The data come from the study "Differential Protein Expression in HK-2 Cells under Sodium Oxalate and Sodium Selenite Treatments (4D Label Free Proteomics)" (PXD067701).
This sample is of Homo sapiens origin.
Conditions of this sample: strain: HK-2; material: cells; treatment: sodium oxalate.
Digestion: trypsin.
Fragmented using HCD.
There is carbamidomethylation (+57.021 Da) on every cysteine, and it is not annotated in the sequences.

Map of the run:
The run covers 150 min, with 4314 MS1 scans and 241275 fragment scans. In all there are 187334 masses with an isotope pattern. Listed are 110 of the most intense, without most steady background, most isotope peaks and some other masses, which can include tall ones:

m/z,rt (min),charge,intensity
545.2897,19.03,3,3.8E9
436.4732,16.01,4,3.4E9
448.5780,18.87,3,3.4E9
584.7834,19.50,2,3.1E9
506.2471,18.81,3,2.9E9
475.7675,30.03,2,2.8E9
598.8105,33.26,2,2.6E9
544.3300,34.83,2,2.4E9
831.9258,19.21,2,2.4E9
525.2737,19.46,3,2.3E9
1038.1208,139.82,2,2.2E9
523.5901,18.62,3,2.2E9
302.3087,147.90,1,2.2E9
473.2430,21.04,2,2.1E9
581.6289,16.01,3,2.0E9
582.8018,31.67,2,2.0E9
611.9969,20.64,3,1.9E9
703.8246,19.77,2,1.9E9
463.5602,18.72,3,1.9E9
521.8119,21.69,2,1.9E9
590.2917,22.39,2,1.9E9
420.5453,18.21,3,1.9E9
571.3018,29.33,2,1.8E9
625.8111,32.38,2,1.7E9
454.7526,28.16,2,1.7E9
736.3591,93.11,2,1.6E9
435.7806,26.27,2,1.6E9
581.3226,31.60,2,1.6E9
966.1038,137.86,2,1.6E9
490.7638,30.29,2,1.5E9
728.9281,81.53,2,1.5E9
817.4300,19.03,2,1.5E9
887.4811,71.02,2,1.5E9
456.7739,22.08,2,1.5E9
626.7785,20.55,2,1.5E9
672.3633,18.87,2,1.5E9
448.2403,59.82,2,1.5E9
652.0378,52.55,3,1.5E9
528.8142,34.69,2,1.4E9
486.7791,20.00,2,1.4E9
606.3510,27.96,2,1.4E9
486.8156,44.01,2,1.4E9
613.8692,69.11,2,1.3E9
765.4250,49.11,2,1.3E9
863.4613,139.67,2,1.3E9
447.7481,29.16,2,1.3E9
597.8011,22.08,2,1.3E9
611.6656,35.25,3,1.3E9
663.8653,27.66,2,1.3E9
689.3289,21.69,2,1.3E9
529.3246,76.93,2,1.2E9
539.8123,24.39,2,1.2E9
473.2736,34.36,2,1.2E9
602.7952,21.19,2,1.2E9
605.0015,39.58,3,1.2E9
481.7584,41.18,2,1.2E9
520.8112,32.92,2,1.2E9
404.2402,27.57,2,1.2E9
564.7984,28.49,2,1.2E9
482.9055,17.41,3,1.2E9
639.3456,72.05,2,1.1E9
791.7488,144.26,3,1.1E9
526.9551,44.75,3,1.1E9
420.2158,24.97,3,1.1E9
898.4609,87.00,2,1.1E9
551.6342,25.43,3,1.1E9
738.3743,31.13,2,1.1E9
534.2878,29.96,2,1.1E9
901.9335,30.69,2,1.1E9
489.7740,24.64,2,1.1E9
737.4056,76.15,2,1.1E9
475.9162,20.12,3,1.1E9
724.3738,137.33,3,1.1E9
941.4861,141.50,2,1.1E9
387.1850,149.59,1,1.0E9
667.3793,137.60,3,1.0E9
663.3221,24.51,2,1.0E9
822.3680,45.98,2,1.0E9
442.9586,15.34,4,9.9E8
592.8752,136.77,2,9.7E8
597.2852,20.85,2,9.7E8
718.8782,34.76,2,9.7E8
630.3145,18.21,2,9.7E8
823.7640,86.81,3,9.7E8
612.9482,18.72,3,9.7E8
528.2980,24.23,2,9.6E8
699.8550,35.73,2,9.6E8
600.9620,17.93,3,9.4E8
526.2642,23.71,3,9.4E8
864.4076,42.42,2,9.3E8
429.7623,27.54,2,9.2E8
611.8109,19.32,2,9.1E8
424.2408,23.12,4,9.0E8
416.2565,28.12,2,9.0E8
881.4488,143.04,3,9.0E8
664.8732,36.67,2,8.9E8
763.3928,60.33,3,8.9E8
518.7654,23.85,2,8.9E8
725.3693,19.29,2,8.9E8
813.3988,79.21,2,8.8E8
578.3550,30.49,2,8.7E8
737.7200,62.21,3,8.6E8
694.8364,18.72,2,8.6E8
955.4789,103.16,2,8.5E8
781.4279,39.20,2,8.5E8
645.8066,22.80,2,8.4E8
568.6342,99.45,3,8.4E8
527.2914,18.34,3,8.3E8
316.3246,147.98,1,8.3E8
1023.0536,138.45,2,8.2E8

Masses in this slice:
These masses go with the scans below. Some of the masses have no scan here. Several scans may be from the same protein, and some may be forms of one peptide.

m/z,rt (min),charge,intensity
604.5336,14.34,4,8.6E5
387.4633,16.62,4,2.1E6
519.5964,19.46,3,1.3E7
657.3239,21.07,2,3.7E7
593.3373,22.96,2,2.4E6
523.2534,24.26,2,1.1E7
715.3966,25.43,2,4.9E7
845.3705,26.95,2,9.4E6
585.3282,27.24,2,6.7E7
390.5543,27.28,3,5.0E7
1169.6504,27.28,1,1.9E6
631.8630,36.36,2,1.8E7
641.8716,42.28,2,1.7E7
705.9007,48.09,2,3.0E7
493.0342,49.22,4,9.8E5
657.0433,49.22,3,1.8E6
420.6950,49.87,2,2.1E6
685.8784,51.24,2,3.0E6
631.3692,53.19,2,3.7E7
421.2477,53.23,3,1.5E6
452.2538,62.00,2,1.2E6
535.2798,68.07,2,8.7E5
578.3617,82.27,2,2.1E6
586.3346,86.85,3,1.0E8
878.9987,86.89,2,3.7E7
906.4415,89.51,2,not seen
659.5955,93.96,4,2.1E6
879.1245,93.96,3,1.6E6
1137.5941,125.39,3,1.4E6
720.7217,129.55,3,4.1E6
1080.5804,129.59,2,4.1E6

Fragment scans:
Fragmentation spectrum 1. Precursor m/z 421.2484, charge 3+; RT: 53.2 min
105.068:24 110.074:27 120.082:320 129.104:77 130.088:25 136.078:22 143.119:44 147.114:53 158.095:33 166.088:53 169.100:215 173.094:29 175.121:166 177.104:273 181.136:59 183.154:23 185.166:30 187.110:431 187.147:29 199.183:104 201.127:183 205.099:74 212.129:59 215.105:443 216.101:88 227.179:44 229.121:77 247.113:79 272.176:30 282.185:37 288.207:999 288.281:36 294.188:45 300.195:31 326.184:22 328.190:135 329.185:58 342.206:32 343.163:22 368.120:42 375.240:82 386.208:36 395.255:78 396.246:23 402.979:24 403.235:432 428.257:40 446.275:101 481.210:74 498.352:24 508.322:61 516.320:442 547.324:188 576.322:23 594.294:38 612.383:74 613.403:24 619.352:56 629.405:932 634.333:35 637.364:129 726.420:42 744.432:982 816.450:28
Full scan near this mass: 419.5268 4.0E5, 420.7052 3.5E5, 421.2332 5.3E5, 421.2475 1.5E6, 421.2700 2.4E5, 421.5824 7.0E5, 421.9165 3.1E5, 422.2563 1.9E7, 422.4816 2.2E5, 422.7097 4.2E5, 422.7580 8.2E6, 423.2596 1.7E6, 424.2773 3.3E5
ID: SQIVSSITASLR 0.99
Protein: Tubulin alpha-1B chain (TUBA1B, P68363) (or a close relative)
Interpreted peaks:
158.095 y1-NH3
175.121 y1
216.101 b2
282.185 internal IVS-H2O
288.207 y2
300.195 internal IVS
329.185 b3
375.240 y3
428.257 b4
446.275 y4
547.324 y5
816.450 b8

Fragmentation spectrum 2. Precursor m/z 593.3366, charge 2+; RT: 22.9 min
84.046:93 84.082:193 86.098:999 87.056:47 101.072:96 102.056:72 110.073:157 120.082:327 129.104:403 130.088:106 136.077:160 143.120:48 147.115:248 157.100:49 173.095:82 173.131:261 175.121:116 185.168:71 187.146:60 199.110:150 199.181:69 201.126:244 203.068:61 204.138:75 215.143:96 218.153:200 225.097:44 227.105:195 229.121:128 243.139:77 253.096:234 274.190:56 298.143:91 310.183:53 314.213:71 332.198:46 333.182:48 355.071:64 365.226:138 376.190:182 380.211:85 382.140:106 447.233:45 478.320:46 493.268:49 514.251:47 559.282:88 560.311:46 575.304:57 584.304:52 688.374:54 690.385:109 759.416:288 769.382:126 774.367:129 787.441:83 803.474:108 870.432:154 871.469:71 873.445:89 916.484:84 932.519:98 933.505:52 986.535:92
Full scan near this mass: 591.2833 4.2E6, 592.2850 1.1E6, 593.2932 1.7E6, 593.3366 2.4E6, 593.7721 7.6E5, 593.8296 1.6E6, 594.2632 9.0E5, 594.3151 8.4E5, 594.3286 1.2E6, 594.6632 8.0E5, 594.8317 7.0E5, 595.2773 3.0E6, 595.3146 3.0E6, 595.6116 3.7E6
ID: GVIEVQEVQGK 0.98
Protein: DNA-directed RNA polymerases I and III subunit RPAC1 (POLR1C, O15160)
Interpreted peaks:
84.046 imm(E-H2O)
84.082 imm(K-NH3)
86.098 imm(L/I)
101.072 imm(Q)
102.056 imm(E)
129.104 a2
130.088 y1-NH3
147.115 y1
157.100 b2
204.138 y2
332.198 y3
560.311 y5
688.374 y6
787.441 y7
916.484 y8

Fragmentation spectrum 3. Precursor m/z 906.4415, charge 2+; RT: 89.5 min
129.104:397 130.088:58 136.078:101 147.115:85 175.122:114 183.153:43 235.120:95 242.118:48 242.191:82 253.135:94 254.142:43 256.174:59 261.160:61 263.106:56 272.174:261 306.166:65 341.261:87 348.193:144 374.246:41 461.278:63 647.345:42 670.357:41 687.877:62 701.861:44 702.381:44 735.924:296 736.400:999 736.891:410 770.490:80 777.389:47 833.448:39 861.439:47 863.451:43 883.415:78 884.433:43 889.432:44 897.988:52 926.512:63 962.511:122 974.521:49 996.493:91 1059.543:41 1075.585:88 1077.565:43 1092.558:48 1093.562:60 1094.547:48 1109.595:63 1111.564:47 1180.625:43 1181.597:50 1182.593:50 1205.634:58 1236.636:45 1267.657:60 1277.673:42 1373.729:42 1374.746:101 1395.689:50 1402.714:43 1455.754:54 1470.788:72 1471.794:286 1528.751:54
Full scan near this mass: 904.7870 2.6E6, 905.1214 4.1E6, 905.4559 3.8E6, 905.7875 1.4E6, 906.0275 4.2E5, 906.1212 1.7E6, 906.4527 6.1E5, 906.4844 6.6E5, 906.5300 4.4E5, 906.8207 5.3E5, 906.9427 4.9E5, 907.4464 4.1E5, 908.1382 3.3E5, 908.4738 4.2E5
ID: unidentified

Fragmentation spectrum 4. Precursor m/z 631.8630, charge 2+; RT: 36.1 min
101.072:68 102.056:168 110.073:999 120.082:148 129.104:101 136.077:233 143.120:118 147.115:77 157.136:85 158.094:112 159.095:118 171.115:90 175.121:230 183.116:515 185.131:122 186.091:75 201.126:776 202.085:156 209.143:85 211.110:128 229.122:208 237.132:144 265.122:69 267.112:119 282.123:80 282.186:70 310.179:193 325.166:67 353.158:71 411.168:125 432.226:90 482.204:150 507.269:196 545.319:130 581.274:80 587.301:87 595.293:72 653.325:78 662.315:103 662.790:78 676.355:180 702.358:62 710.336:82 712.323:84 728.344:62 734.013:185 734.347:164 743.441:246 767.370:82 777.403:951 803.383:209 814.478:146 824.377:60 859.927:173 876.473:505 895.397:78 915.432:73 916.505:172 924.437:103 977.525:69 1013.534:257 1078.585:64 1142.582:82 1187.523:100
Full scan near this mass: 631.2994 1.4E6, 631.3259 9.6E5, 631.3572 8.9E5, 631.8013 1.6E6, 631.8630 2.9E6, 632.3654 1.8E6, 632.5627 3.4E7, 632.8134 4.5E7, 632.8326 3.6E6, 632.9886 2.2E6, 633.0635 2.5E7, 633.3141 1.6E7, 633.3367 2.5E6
ID: LATYAPVISAEK 0.90
Protein: Tubulin alpha-1B chain (TUBA1B, P68363) (or a close relative)
Interpreted peaks:
102.056 imm(E)
129.104 y1-H2O
136.077 imm(Y)
147.115 y1
157.136 a2
185.131 b2
743.441 y7
814.478 y8
977.525 y9
1078.585 y10

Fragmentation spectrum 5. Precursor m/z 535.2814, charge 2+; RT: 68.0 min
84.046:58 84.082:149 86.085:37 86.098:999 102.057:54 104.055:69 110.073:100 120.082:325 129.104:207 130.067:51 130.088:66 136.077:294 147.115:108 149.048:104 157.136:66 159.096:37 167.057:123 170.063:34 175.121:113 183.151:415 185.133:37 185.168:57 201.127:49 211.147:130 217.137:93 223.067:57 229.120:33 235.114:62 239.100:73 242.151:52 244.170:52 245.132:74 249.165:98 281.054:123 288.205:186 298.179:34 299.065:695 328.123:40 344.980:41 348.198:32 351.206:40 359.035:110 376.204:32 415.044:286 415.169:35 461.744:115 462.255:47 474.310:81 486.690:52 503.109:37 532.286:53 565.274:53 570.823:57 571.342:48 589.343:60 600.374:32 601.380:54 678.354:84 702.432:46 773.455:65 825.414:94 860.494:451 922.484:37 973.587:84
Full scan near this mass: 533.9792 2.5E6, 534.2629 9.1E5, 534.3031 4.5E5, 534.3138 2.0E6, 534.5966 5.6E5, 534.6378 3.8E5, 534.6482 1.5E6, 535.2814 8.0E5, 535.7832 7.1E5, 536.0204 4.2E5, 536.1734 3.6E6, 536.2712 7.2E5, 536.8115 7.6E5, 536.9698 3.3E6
ID: FPFIMEGTK 0.70
Protein: Cytoskeleton-associated protein 5 (CKAP5, Q14008), if the peptide is right
Interpreted peaks:
84.046 imm(E-H2O)
84.082 imm(K-NH3)
86.098 imm(L/I)
102.057 imm(E)
104.055 imm(M)
120.082 imm(F)
129.104 y1-H2O
130.088 y1-NH3
147.115 y1
217.137 a2
245.132 b2
461.744 y8^2
565.274 y5
678.354 y6
922.484 y8

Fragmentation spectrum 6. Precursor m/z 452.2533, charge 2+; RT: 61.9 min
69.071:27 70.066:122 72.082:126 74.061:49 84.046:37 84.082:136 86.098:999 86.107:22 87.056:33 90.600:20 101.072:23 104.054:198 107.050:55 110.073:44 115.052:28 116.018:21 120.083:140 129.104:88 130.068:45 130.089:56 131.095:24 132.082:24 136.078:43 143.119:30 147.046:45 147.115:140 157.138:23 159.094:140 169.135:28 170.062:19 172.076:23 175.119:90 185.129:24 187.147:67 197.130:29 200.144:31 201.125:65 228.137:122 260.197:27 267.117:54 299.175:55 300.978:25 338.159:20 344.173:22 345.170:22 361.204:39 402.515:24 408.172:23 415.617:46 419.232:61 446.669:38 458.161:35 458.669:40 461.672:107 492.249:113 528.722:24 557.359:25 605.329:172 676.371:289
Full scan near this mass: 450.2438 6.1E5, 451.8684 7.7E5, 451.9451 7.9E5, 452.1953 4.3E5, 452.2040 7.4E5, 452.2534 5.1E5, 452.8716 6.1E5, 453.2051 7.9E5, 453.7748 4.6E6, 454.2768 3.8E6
ID: GGIALMWR 0.95
Protein: 6-phosphogluconate dehydrogenase, decarboxylating (PGD, P52209)
Interpreted peaks:
86.098 imm(L/I)
87.056 a2
104.054 imm(M)
115.052 b2
159.094 imm(W)
175.119 y1
185.129 internal IA
200.144 a3
228.137 b3
299.175 b4
344.173 y2-NH3
361.204 y2
492.249 y3
605.329 y4
676.371 y5

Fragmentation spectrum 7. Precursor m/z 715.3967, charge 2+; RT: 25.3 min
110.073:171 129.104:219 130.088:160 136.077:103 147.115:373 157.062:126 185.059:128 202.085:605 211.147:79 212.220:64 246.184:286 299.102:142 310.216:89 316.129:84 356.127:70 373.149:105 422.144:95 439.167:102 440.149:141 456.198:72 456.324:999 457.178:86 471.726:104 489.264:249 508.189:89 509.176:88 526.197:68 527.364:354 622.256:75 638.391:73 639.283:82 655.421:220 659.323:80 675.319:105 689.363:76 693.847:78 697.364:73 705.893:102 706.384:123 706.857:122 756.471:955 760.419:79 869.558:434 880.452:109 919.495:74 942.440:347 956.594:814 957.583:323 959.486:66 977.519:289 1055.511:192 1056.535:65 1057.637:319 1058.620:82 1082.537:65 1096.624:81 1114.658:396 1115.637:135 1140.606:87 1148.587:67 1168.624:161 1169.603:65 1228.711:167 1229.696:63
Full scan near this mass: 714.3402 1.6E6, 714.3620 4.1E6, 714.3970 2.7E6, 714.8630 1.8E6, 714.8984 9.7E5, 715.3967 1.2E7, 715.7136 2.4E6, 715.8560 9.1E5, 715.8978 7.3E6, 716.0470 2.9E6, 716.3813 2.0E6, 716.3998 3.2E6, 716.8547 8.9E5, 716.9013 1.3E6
ID: NSGGGIIKAEIENK 0.70
Protein: Schlafen family member 5 (SLFN5, Q08AF3), if the peptide is right
Interpreted peaks:
129.104 y1-H2O
130.088 y1-NH3
147.115 y1
185.059 b2-NH3
202.085 b2
299.102 b4-NH3
316.129 b4
356.127 b5-NH3
373.149 b5
706.384 prec-H2O^2
1057.637 y9
1114.658 y10
1228.711 y12

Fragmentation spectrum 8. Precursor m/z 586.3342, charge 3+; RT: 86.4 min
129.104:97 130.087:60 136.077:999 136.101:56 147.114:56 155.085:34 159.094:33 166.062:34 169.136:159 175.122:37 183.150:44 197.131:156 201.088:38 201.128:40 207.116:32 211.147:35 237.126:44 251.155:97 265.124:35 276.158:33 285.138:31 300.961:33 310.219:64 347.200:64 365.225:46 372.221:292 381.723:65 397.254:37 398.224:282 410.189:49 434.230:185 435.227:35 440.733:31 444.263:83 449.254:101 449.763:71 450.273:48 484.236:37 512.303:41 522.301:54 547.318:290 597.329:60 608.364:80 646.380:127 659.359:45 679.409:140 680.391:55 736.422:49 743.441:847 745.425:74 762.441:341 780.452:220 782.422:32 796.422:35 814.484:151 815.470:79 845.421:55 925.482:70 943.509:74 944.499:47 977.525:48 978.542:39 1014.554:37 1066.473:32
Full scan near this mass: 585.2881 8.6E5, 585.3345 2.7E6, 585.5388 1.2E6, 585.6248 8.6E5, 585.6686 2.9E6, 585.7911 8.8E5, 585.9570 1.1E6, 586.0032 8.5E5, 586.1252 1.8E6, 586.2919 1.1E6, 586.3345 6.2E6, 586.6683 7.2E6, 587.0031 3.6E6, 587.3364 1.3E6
Against scan 4, this peptide measures about 494.27 Da heavier. Shared peaks include scan 4's y1, y7, y8 and y9. Moved by the same mass: scan 4's b2 to 679.409 (b6 here).
ID: IHFPLATYAPVISAEK 0.99
Protein: Tubulin alpha-1B chain (TUBA1B, P68363) (or a close relative)
Interpreted peaks:
129.104 y1-H2O
130.087 y1-NH3
136.077 imm(Y)
147.114 y1
169.136 internal PV-CO
183.150 internal PL-CO
197.131 internal PV
201.088 internal AE
201.128 internal IS
211.147 internal PL
251.155 b2
276.158 y2
285.138 internal HF
310.219 internal PVI
347.200 y3
372.221 y7^2
381.723 b7-H2O^2
398.224 b3
434.230 y4
547.318 y5
597.329 internal PVISAE
608.364 b5
646.380 y6
679.409 b6
680.391 y13^2
743.441 y7
745.425 y14-NH3^2
762.441 b7-H2O
780.452 b7
814.484 y8
943.509 b8
977.525 y9
1014.554 b9

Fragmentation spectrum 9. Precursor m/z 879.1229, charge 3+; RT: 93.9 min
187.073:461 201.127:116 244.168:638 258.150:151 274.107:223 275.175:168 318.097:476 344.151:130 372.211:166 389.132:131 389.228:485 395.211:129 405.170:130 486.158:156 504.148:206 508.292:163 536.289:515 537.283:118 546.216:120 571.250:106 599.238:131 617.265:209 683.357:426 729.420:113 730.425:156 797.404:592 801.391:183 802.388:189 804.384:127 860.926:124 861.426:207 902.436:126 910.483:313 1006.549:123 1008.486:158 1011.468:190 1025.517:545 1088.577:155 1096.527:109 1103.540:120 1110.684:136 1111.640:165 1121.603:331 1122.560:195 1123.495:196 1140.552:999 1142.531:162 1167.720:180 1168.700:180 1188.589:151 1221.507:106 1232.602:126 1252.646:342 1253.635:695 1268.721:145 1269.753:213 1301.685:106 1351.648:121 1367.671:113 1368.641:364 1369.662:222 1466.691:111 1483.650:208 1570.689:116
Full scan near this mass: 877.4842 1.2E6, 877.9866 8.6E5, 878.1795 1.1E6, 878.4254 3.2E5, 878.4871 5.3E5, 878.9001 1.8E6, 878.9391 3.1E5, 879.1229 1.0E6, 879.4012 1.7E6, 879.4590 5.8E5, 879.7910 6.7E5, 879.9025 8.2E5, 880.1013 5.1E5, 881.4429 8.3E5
ID: LSGHLLSASDDHTICLWDISAVPK 0.85
Protein: Histone-binding protein RBBP4 (RBBP4, Q09028)
Interpreted peaks:
201.127 b2
244.168 y2
258.150 b3
395.211 b4
508.292 b5
729.420 y7
804.384 b15^2
860.926 b16^2
861.426 b16^2 iso1
1011.468 b18^2
1096.527 b11
1188.589 y10
1252.646 y23-H2O^2
1301.685 y11

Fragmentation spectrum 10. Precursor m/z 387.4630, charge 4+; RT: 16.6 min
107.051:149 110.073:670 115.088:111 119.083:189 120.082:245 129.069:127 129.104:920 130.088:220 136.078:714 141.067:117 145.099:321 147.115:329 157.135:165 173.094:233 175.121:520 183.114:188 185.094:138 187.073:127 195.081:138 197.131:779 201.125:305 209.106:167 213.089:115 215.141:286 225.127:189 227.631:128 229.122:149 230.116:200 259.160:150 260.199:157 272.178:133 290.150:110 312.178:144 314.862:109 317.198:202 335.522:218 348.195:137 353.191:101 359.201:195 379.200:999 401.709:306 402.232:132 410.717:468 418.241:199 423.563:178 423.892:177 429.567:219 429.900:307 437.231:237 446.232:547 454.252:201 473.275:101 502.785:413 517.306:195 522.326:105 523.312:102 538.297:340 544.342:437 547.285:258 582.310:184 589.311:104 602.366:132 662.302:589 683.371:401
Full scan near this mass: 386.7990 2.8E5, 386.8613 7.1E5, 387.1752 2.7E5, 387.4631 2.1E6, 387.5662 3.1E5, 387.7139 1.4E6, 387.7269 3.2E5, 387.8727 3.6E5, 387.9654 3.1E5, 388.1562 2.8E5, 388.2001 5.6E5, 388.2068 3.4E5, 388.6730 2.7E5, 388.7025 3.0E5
ID: ELQTALAHTQHAAR 0.99
Protein: Golgin subfamily A member 2 (GOLGA2, Q08379)
Interpreted peaks:
110.073 imm(H)
175.121 y1
215.141 a2
225.127 b2-H2O
227.631 y4^2
317.198 y3
335.522 y9^3
353.191 b3-H2O
359.201 y10^3
401.709 y7-H2O^2
410.717 y7^2
437.231 y4-NH3
446.232 y8^2
454.252 y4
473.275 y13^3
502.785 y9^2
538.297 y10^2
547.285 b10^2
582.310 y5
683.371 y6

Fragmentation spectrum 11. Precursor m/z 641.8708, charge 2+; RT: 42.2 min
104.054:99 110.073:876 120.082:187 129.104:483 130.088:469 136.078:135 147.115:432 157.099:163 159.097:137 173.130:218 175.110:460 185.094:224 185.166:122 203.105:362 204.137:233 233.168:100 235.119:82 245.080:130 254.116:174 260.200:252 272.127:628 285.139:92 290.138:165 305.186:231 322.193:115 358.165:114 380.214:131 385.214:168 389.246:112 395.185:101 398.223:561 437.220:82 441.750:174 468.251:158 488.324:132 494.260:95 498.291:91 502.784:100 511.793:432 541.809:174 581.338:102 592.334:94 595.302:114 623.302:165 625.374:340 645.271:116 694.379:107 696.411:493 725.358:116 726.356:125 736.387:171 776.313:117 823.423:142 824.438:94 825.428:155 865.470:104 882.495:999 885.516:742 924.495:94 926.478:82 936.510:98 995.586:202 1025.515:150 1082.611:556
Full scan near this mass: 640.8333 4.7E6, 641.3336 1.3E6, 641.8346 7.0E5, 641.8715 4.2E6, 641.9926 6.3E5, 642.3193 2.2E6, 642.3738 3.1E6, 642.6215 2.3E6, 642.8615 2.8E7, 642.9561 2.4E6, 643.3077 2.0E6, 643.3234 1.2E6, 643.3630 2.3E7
ID: LFHPEQLITGK 0.50; IFHPEQLITGK 0.50
Protein: Tubulin alpha-1B chain (TUBA1B, P68363) (or a close relative)
Interpreted peaks (top candidate):
110.073 imm(H)
120.082 imm(F)
129.104 y1-H2O
130.088 y1-NH3
147.115 y1
204.137 y2
233.168 a2
305.186 y3
380.214 b3-H2O
398.223 b3
468.251 internal PEQL
502.784 y9-H2O^2
511.793 y9^2
581.338 internal PEQLI
865.470 b7
885.516 y8

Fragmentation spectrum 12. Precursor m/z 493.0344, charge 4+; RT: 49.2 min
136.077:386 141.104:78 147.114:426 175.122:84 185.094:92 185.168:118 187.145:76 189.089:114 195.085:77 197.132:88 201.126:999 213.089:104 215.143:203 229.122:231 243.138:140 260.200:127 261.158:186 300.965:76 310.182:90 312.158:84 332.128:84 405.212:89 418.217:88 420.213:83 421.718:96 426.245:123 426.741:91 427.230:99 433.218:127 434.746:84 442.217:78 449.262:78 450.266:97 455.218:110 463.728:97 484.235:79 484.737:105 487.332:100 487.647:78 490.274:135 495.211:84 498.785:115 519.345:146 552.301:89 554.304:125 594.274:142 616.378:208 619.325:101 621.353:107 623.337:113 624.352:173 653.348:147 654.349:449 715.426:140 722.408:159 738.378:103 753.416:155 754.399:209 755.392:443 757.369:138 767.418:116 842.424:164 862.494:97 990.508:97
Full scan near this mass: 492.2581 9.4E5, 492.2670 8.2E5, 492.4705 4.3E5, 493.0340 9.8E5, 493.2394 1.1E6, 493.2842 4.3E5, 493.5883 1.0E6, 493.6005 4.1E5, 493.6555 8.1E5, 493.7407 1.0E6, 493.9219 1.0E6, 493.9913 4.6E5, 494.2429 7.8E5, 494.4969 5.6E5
ID: KTQHGVLSQQFVELINK 0.99
Protein: Syntaxin-4 (STX4, Q12846)
Interpreted peaks:
147.114 y1
261.158 y2
426.245 b8^2
487.332 y4
490.274 b9^2
552.301 b5
554.304 b10^2
616.378 y5
619.325 b11-NH3^2

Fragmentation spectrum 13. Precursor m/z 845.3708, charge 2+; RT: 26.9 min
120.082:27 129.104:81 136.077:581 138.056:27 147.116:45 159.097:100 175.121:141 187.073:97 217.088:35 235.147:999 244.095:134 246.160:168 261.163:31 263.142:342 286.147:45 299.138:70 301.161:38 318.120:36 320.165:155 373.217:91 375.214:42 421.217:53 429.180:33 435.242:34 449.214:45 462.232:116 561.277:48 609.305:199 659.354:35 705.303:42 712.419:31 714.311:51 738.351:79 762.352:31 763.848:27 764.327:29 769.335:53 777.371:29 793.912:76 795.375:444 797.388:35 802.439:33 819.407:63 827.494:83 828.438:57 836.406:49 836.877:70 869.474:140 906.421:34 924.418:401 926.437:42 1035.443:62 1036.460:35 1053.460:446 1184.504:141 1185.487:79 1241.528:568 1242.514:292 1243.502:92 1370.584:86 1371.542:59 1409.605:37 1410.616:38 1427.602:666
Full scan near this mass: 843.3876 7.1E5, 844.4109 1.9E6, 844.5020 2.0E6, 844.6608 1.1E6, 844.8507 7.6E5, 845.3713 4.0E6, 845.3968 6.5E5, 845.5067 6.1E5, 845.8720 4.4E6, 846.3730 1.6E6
ID: YVGEGMEEGEFSEAR 0.99
Protein: Tubulin alpha-1B chain (TUBA1B, P68363) (or a close relative)
Interpreted peaks:
120.082 imm(F)
136.077 imm(Y)
175.121 y1
187.073 internal GE
235.147 a2
244.095 internal GEG
246.160 y2
263.142 b2
320.165 b3
421.217 a4
449.214 b4
462.232 y4
609.305 y5
705.303 y13-H2O^2
738.351 y6
777.371 y7-H2O
795.375 y7
924.418 y8
1035.443 y9-H2O
1053.460 y9
1184.504 y10
1241.528 y11
1370.584 y12
1427.602 y13

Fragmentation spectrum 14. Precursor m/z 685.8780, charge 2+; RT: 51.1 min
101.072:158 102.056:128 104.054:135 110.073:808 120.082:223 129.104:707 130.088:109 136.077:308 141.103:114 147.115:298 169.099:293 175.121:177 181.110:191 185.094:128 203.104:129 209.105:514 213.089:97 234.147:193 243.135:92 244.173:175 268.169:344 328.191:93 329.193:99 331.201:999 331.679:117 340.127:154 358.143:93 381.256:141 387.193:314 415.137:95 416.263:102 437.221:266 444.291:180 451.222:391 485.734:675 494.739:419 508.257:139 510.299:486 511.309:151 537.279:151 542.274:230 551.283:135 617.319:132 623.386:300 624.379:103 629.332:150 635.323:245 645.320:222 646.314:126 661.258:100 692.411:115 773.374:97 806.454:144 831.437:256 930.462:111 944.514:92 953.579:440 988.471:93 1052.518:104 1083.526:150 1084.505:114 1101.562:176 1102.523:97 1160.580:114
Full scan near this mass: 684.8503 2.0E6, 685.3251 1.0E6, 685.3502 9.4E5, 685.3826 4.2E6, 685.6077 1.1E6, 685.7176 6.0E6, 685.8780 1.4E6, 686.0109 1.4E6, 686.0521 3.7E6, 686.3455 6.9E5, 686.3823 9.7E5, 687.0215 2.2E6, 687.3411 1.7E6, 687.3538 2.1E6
ID: LPDTINSINLDR 0.60
Protein: Cytoskeleton-associated protein 5 (CKAP5, Q14008), if the peptide is right
Interpreted peaks:
175.121 y1
629.332 y11^2
831.437 y7
944.514 y8
1160.580 y10

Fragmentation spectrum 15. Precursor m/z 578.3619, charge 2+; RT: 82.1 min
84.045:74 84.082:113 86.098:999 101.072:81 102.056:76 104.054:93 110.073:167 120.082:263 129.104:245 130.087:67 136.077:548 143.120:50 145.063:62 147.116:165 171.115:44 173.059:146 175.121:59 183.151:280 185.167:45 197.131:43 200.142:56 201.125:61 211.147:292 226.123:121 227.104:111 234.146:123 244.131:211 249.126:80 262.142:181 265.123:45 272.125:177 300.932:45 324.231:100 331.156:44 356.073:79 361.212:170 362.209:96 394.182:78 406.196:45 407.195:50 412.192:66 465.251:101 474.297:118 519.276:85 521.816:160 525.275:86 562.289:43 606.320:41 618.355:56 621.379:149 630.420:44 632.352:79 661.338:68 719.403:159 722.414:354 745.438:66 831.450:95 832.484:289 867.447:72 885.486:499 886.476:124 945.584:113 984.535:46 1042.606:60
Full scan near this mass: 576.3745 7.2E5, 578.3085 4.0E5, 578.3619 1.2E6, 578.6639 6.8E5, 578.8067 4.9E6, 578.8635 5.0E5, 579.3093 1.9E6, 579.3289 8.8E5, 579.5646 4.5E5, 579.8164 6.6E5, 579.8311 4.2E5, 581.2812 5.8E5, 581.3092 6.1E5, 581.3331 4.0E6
ID: IPIITVLGDSK 0.99
Protein: Cytoskeleton-associated protein 5 (CKAP5, Q14008)
Interpreted peaks:
84.082 imm(K-NH3)
86.098 imm(L/I)
129.104 y1-H2O
130.087 y1-NH3
147.116 y1
183.151 a2
211.147 b2
234.146 y2
324.231 b3
331.156 y3-H2O
406.196 y4
519.276 y5
521.816 y10^2
618.355 y6
719.403 y7
832.484 y8
945.584 y9
1042.606 y10

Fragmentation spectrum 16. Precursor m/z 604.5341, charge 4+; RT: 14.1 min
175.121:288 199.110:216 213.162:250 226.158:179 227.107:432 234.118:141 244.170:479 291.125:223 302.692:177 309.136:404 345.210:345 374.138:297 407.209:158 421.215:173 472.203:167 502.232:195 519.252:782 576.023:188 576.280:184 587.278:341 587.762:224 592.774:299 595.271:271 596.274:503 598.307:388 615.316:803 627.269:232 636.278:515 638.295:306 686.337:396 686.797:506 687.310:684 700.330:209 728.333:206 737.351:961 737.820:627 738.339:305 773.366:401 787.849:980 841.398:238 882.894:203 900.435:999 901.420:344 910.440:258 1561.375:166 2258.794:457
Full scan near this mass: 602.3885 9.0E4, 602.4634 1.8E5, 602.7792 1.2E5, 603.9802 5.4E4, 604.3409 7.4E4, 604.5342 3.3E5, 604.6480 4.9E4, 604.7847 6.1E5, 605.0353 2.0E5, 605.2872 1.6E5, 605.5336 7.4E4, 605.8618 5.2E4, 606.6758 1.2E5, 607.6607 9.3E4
ID: IKN(deam)GSNPETTTSGGCHSPEDTPK 0.75; IKNGSN(deam)PETTTSGGCHSPEDTPK 0.15
Protein: Golgin subfamily A member 2 (GOLGA2, Q08379)
Interpreted peaks (top candidate):
199.110 b4-NH3^2
226.158 y2-H2O
244.170 y2
345.210 y3
421.215 b8^2
615.316 b6
627.269 y12-H2O^2
636.278 y12^2
686.337 y6
686.797 y13^2
773.366 y7
787.849 y15^2
841.398 b8
910.440 y8

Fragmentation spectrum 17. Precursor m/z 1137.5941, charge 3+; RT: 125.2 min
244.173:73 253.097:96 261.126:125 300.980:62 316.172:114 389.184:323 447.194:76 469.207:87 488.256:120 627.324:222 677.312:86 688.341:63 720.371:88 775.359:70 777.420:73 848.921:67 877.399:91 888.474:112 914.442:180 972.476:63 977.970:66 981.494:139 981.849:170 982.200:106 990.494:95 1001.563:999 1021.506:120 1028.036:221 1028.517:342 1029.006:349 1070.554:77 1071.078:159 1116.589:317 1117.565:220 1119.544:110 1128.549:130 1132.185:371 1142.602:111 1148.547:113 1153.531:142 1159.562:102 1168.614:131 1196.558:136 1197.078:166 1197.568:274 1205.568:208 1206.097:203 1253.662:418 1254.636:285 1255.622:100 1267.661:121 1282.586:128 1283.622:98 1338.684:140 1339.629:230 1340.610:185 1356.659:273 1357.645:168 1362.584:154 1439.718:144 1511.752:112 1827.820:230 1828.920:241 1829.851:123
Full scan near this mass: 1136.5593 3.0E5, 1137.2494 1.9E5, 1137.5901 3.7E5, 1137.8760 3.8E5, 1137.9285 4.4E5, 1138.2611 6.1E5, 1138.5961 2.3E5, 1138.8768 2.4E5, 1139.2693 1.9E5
ID: QGPGEPPPRPDLDPELYLSVHDPAGALQAAFR 0.60
Protein: Tapasin (TAPBP, O15533), if the peptide is right
Interpreted peaks:
469.207 b5
627.324 y12^2
720.371 y14^2
977.970 b18-NH3^2
1001.563 y10
1021.506 b19-NH3^2
1028.036 y19^2
1070.554 b20-H2O^2
1116.589 y11
1128.549 b11
1197.078 b22-NH3^2
1205.568 b22^2
1253.662 y12
1339.629 b13-NH3
1356.659 b13
1439.718 y14

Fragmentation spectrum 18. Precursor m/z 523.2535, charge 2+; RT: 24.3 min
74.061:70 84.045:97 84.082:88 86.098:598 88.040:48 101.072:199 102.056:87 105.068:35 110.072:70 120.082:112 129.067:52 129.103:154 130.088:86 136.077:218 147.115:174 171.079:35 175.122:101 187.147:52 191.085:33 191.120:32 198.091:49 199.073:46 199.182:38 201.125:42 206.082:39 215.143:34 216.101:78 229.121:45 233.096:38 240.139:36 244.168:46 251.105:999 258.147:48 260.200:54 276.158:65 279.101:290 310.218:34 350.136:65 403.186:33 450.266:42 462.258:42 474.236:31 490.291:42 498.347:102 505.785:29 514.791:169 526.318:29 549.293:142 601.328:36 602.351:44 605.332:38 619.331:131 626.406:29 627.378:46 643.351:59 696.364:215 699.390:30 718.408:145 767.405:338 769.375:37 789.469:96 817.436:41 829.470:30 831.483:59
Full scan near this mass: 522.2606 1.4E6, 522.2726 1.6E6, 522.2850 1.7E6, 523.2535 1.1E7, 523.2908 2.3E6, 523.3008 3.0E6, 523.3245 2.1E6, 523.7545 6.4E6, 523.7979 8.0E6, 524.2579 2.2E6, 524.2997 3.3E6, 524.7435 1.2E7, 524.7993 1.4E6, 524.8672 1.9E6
ID: DYAFSSVEK 0.99
Protein: Prenylcysteine oxidase 1 (PCYOX1, Q9UHG3)
Interpreted peaks:
84.045 imm(E-H2O)
84.082 imm(K-NH3)
88.040 a1
102.056 imm(E)
120.082 imm(F)
129.103 y1-H2O
130.088 y1-NH3
136.077 imm(Y)
147.115 y1
201.125 internal VE-CO
229.121 internal VE
251.105 a2
258.147 y2-H2O
276.158 y2
279.101 b2
350.136 b3
403.186 internal SSVE
462.258 y4
549.293 y5
696.364 y6
767.405 y7

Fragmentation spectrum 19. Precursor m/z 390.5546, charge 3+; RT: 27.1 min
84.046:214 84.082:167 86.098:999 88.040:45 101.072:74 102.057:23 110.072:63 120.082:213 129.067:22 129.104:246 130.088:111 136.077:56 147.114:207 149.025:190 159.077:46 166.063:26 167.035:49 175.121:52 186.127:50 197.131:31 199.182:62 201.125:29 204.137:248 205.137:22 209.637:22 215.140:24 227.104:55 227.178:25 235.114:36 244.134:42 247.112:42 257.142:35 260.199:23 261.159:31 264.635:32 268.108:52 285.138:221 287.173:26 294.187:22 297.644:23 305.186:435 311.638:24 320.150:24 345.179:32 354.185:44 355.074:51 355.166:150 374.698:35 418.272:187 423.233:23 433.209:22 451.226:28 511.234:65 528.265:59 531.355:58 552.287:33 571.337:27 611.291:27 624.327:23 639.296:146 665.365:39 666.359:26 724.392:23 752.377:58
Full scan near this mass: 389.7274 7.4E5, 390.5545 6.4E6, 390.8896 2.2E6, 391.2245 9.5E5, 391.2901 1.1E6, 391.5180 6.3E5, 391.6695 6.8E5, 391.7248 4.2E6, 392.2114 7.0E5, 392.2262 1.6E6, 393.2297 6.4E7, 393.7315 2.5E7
ID: FHPEQLITGK 0.99
Protein: Tubulin alpha-1B chain (TUBA1B, P68363) (or a close relative)
Interpreted peaks:
84.046 imm(E-H2O)
84.082 imm(K-NH3)
86.098 imm(L/I)
101.072 imm(Q)
102.057 imm(E)
110.072 imm(H)
120.082 imm(F)
129.104 y1-H2O
130.088 y1-NH3
147.114 y1
159.077 internal TG
186.127 y2-H2O
197.131 internal IT-H2O
199.182 internal LI-CO
201.125 y4-NH3^2
204.137 y2
209.637 y4^2
215.140 internal IT
227.104 internal PE
227.178 internal LI
247.112 b4-H2O^2
257.142 a2
285.138 b2
287.173 y3-H2O
305.186 y3
311.638 b5-NH3^2
320.150 b5^2
355.166 internal PEQ
418.272 y4
511.234 b4
531.355 y5
639.296 b5
752.377 b6

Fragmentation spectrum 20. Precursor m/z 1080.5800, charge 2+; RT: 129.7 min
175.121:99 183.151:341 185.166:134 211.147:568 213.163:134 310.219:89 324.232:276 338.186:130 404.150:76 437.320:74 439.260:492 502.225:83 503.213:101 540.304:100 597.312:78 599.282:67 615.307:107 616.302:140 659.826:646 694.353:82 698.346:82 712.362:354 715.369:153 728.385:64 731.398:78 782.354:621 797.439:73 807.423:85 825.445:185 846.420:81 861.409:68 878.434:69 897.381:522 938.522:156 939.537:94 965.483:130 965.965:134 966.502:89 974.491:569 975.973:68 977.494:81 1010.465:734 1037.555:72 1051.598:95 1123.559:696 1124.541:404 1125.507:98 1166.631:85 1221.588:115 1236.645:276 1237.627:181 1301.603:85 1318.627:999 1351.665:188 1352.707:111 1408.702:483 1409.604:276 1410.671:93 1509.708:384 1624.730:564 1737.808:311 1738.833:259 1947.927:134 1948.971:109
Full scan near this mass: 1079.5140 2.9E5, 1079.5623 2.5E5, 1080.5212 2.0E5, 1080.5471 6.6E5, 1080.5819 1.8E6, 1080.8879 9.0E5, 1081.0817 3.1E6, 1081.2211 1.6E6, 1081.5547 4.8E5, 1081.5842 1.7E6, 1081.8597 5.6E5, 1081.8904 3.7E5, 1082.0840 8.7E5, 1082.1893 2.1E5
ID: LVPLLDTGDIIIDGGNSEYR 0.99
Protein: 6-phosphogluconate dehydrogenase, decarboxylating (PGD, P52209)
Interpreted peaks:
175.121 y1
183.151 internal PL-CO
185.166 a2
211.147 internal PL
213.163 b2
310.219 b3
324.232 internal PLL
338.186 y2
439.260 internal PLLD
782.354 y7
897.381 y8
965.483 y18-H2O^2
965.965 y18-NH3^2
974.491 y18^2
1010.465 y9
1123.559 y10
1236.645 y11
1351.665 y12
1408.702 y13
1509.708 y14
1624.730 y15
1737.808 y16
1947.927 y18

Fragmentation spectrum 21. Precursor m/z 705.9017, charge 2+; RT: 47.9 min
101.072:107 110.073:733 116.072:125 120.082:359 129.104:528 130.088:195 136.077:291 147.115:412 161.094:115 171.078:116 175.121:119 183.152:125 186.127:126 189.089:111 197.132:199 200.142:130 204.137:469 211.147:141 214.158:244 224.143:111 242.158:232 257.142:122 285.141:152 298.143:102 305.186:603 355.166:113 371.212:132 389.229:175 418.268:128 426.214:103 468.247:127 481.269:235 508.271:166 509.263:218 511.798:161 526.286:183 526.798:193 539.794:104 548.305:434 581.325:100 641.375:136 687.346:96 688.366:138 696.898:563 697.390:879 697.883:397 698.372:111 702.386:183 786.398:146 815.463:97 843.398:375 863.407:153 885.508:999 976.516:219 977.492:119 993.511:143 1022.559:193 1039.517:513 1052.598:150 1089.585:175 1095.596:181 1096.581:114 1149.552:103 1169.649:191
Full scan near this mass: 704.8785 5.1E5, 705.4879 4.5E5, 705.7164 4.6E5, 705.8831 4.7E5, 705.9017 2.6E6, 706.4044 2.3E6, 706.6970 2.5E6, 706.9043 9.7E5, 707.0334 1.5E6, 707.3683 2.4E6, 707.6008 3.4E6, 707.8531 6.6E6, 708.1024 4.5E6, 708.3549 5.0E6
Against scan 19, this peptide measures about 241.15 Da heavier. The peaks in common include scan 19's y1, y2, y3 and y4. Shifted by that mass: scan 19's b2 to 526.286 (b4 here), b6 to 993.511 (b8 here).
ID: QLFHPEQLITGK 0.70; QIFHPEQLITGK 0.25
Protein: Tubulin alpha-1B chain (TUBA1B, P68363) (or a close relative)
Interpreted peaks (top candidate):
101.072 a1
110.073 imm(H)
120.082 imm(F)
129.104 y1-H2O
130.088 y1-NH3
147.115 y1
186.127 y2-H2O
204.137 y2
214.158 a2
224.143 b2-H2O
242.158 b2
257.142 internal FH-CO
285.141 internal FH
305.186 y3
355.166 internal PEQ
371.212 b3-H2O
389.229 b3
418.268 y4
508.271 b4-H2O
509.263 b4-NH3
511.798 y9^2
526.286 b4
696.898 prec-H2O^2
697.390 prec-NH3^2
863.407 b7-NH3
885.508 y8
976.516 b8-NH3
993.511 b8
1022.559 y9
1089.585 b9-NH3
1169.649 y10

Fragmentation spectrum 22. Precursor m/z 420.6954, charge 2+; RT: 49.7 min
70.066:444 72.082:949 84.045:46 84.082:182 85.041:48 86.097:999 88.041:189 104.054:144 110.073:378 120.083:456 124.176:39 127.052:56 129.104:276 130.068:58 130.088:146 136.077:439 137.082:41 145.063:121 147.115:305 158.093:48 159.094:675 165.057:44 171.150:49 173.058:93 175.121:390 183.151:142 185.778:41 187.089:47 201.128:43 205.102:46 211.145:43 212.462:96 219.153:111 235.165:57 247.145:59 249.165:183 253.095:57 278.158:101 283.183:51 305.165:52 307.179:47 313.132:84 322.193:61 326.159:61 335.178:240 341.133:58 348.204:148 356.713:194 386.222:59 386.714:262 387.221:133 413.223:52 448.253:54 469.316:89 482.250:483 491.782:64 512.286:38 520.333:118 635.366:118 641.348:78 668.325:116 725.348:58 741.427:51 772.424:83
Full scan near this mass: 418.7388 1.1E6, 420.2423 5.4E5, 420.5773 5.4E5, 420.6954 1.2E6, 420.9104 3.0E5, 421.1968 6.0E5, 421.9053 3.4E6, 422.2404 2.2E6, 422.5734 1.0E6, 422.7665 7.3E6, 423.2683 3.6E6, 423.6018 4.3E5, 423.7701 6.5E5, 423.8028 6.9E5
ID: DGWFGMK 0.99
Protein: Deoxynucleotidyltransferase terminal-interacting protein 2 (DNTTIP2, Q5QJE6)
Interpreted peaks:
84.082 imm(K-NH3)
88.041 a1
104.054 imm(M)
120.083 imm(F)
129.104 y1-H2O
130.088 y1-NH3
145.063 a2
147.115 y1
159.094 imm(W)
173.058 b2
278.158 y2
326.159 y5-NH3^2
335.178 y3
341.133 b3-H2O
482.250 y4
668.325 y5
725.348 y6

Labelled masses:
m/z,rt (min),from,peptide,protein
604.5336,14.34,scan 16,IKN(deam)GSNPETTTSGGCHSPEDTPK (uncertain),GOLGA2
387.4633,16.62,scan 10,ELQTALAHTQHAAR,GOLGA2
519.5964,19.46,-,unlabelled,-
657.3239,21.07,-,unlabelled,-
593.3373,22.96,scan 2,GVIEVQEVQGK,POLR1C
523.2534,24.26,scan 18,DYAFSSVEK,PCYOX1
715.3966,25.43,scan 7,NSGGGIIKAEIENK (uncertain),"SLFN5, if the peptide is right"
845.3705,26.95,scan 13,YVGEGMEEGEFSEAR,TUBA1B (or a close relative)
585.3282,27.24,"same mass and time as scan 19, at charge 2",FHPEQLITGK,TUBA1B (or a close relative)
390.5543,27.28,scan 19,FHPEQLITGK,TUBA1B (or a close relative)
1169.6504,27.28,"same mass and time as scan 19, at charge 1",FHPEQLITGK,TUBA1B (or a close relative)
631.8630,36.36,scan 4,LATYAPVISAEK,TUBA1B (or a close relative)
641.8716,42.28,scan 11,LFHPEQLITGK (I or L uncertain),TUBA1B (or a close relative)
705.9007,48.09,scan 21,QLFHPEQLITGK (I or L uncertain),TUBA1B (or a close relative)
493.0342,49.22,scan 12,KTQHGVLSQQFVELINK,STX4
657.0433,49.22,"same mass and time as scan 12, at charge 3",KTQHGVLSQQFVELINK,STX4
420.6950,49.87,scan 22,DGWFGMK,DNTTIP2
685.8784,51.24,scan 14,LPDTINSINLDR (uncertain),"CKAP5, if the peptide is right"
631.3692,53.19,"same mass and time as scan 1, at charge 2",SQIVSSITASLR,TUBA1B (or a close relative)
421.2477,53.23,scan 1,SQIVSSITASLR,TUBA1B (or a close relative)
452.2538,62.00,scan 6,GGIALMWR,PGD
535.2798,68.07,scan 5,FPFIMEGTK (uncertain),"CKAP5, if the peptide is right"
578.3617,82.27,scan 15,IPIITVLGDSK,CKAP5
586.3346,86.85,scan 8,IHFPLATYAPVISAEK,TUBA1B (or a close relative)
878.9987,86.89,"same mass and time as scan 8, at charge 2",IHFPLATYAPVISAEK,TUBA1B (or a close relative)
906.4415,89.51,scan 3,unlabelled,-
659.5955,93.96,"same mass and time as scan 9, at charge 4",LSGHLLSASDDHTICLWDISAVPK,RBBP4
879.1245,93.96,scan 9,LSGHLLSASDDHTICLWDISAVPK,RBBP4
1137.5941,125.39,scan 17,QGPGEPPPRPDLDPELYLSVHDPAGALQAAFR (uncertain),"TAPBP, if the peptide is right"
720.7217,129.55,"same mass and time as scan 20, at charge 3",LVPLLDTGDIIIDGGNSEYR,PGD
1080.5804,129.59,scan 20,LVPLLDTGDIIIDGGNSEYR,PGD

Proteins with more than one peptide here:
- Scans 1, 4, 8, 11, 13, 19 and 21: 7 peptides of Tubulin alpha-1B chain (TUBA1B, P68363). These scans cover residues 85-96, 232-243, 265-280 and 408-422 of its 451 residues. Each could also come from a close relative.
- Scans 6 and 20: 2 peptides of 6-phosphogluconate dehydrogenase, decarboxylating (PGD, P52209). These scans cover residues 88-107 and 356-363 of its 483 residues.
- Scans 10 and 16: 2 peptides of Golgin subfamily A member 2 (GOLGA2, Q08379). These scans cover residues 50-72 and 232-245 of its 1002 residues.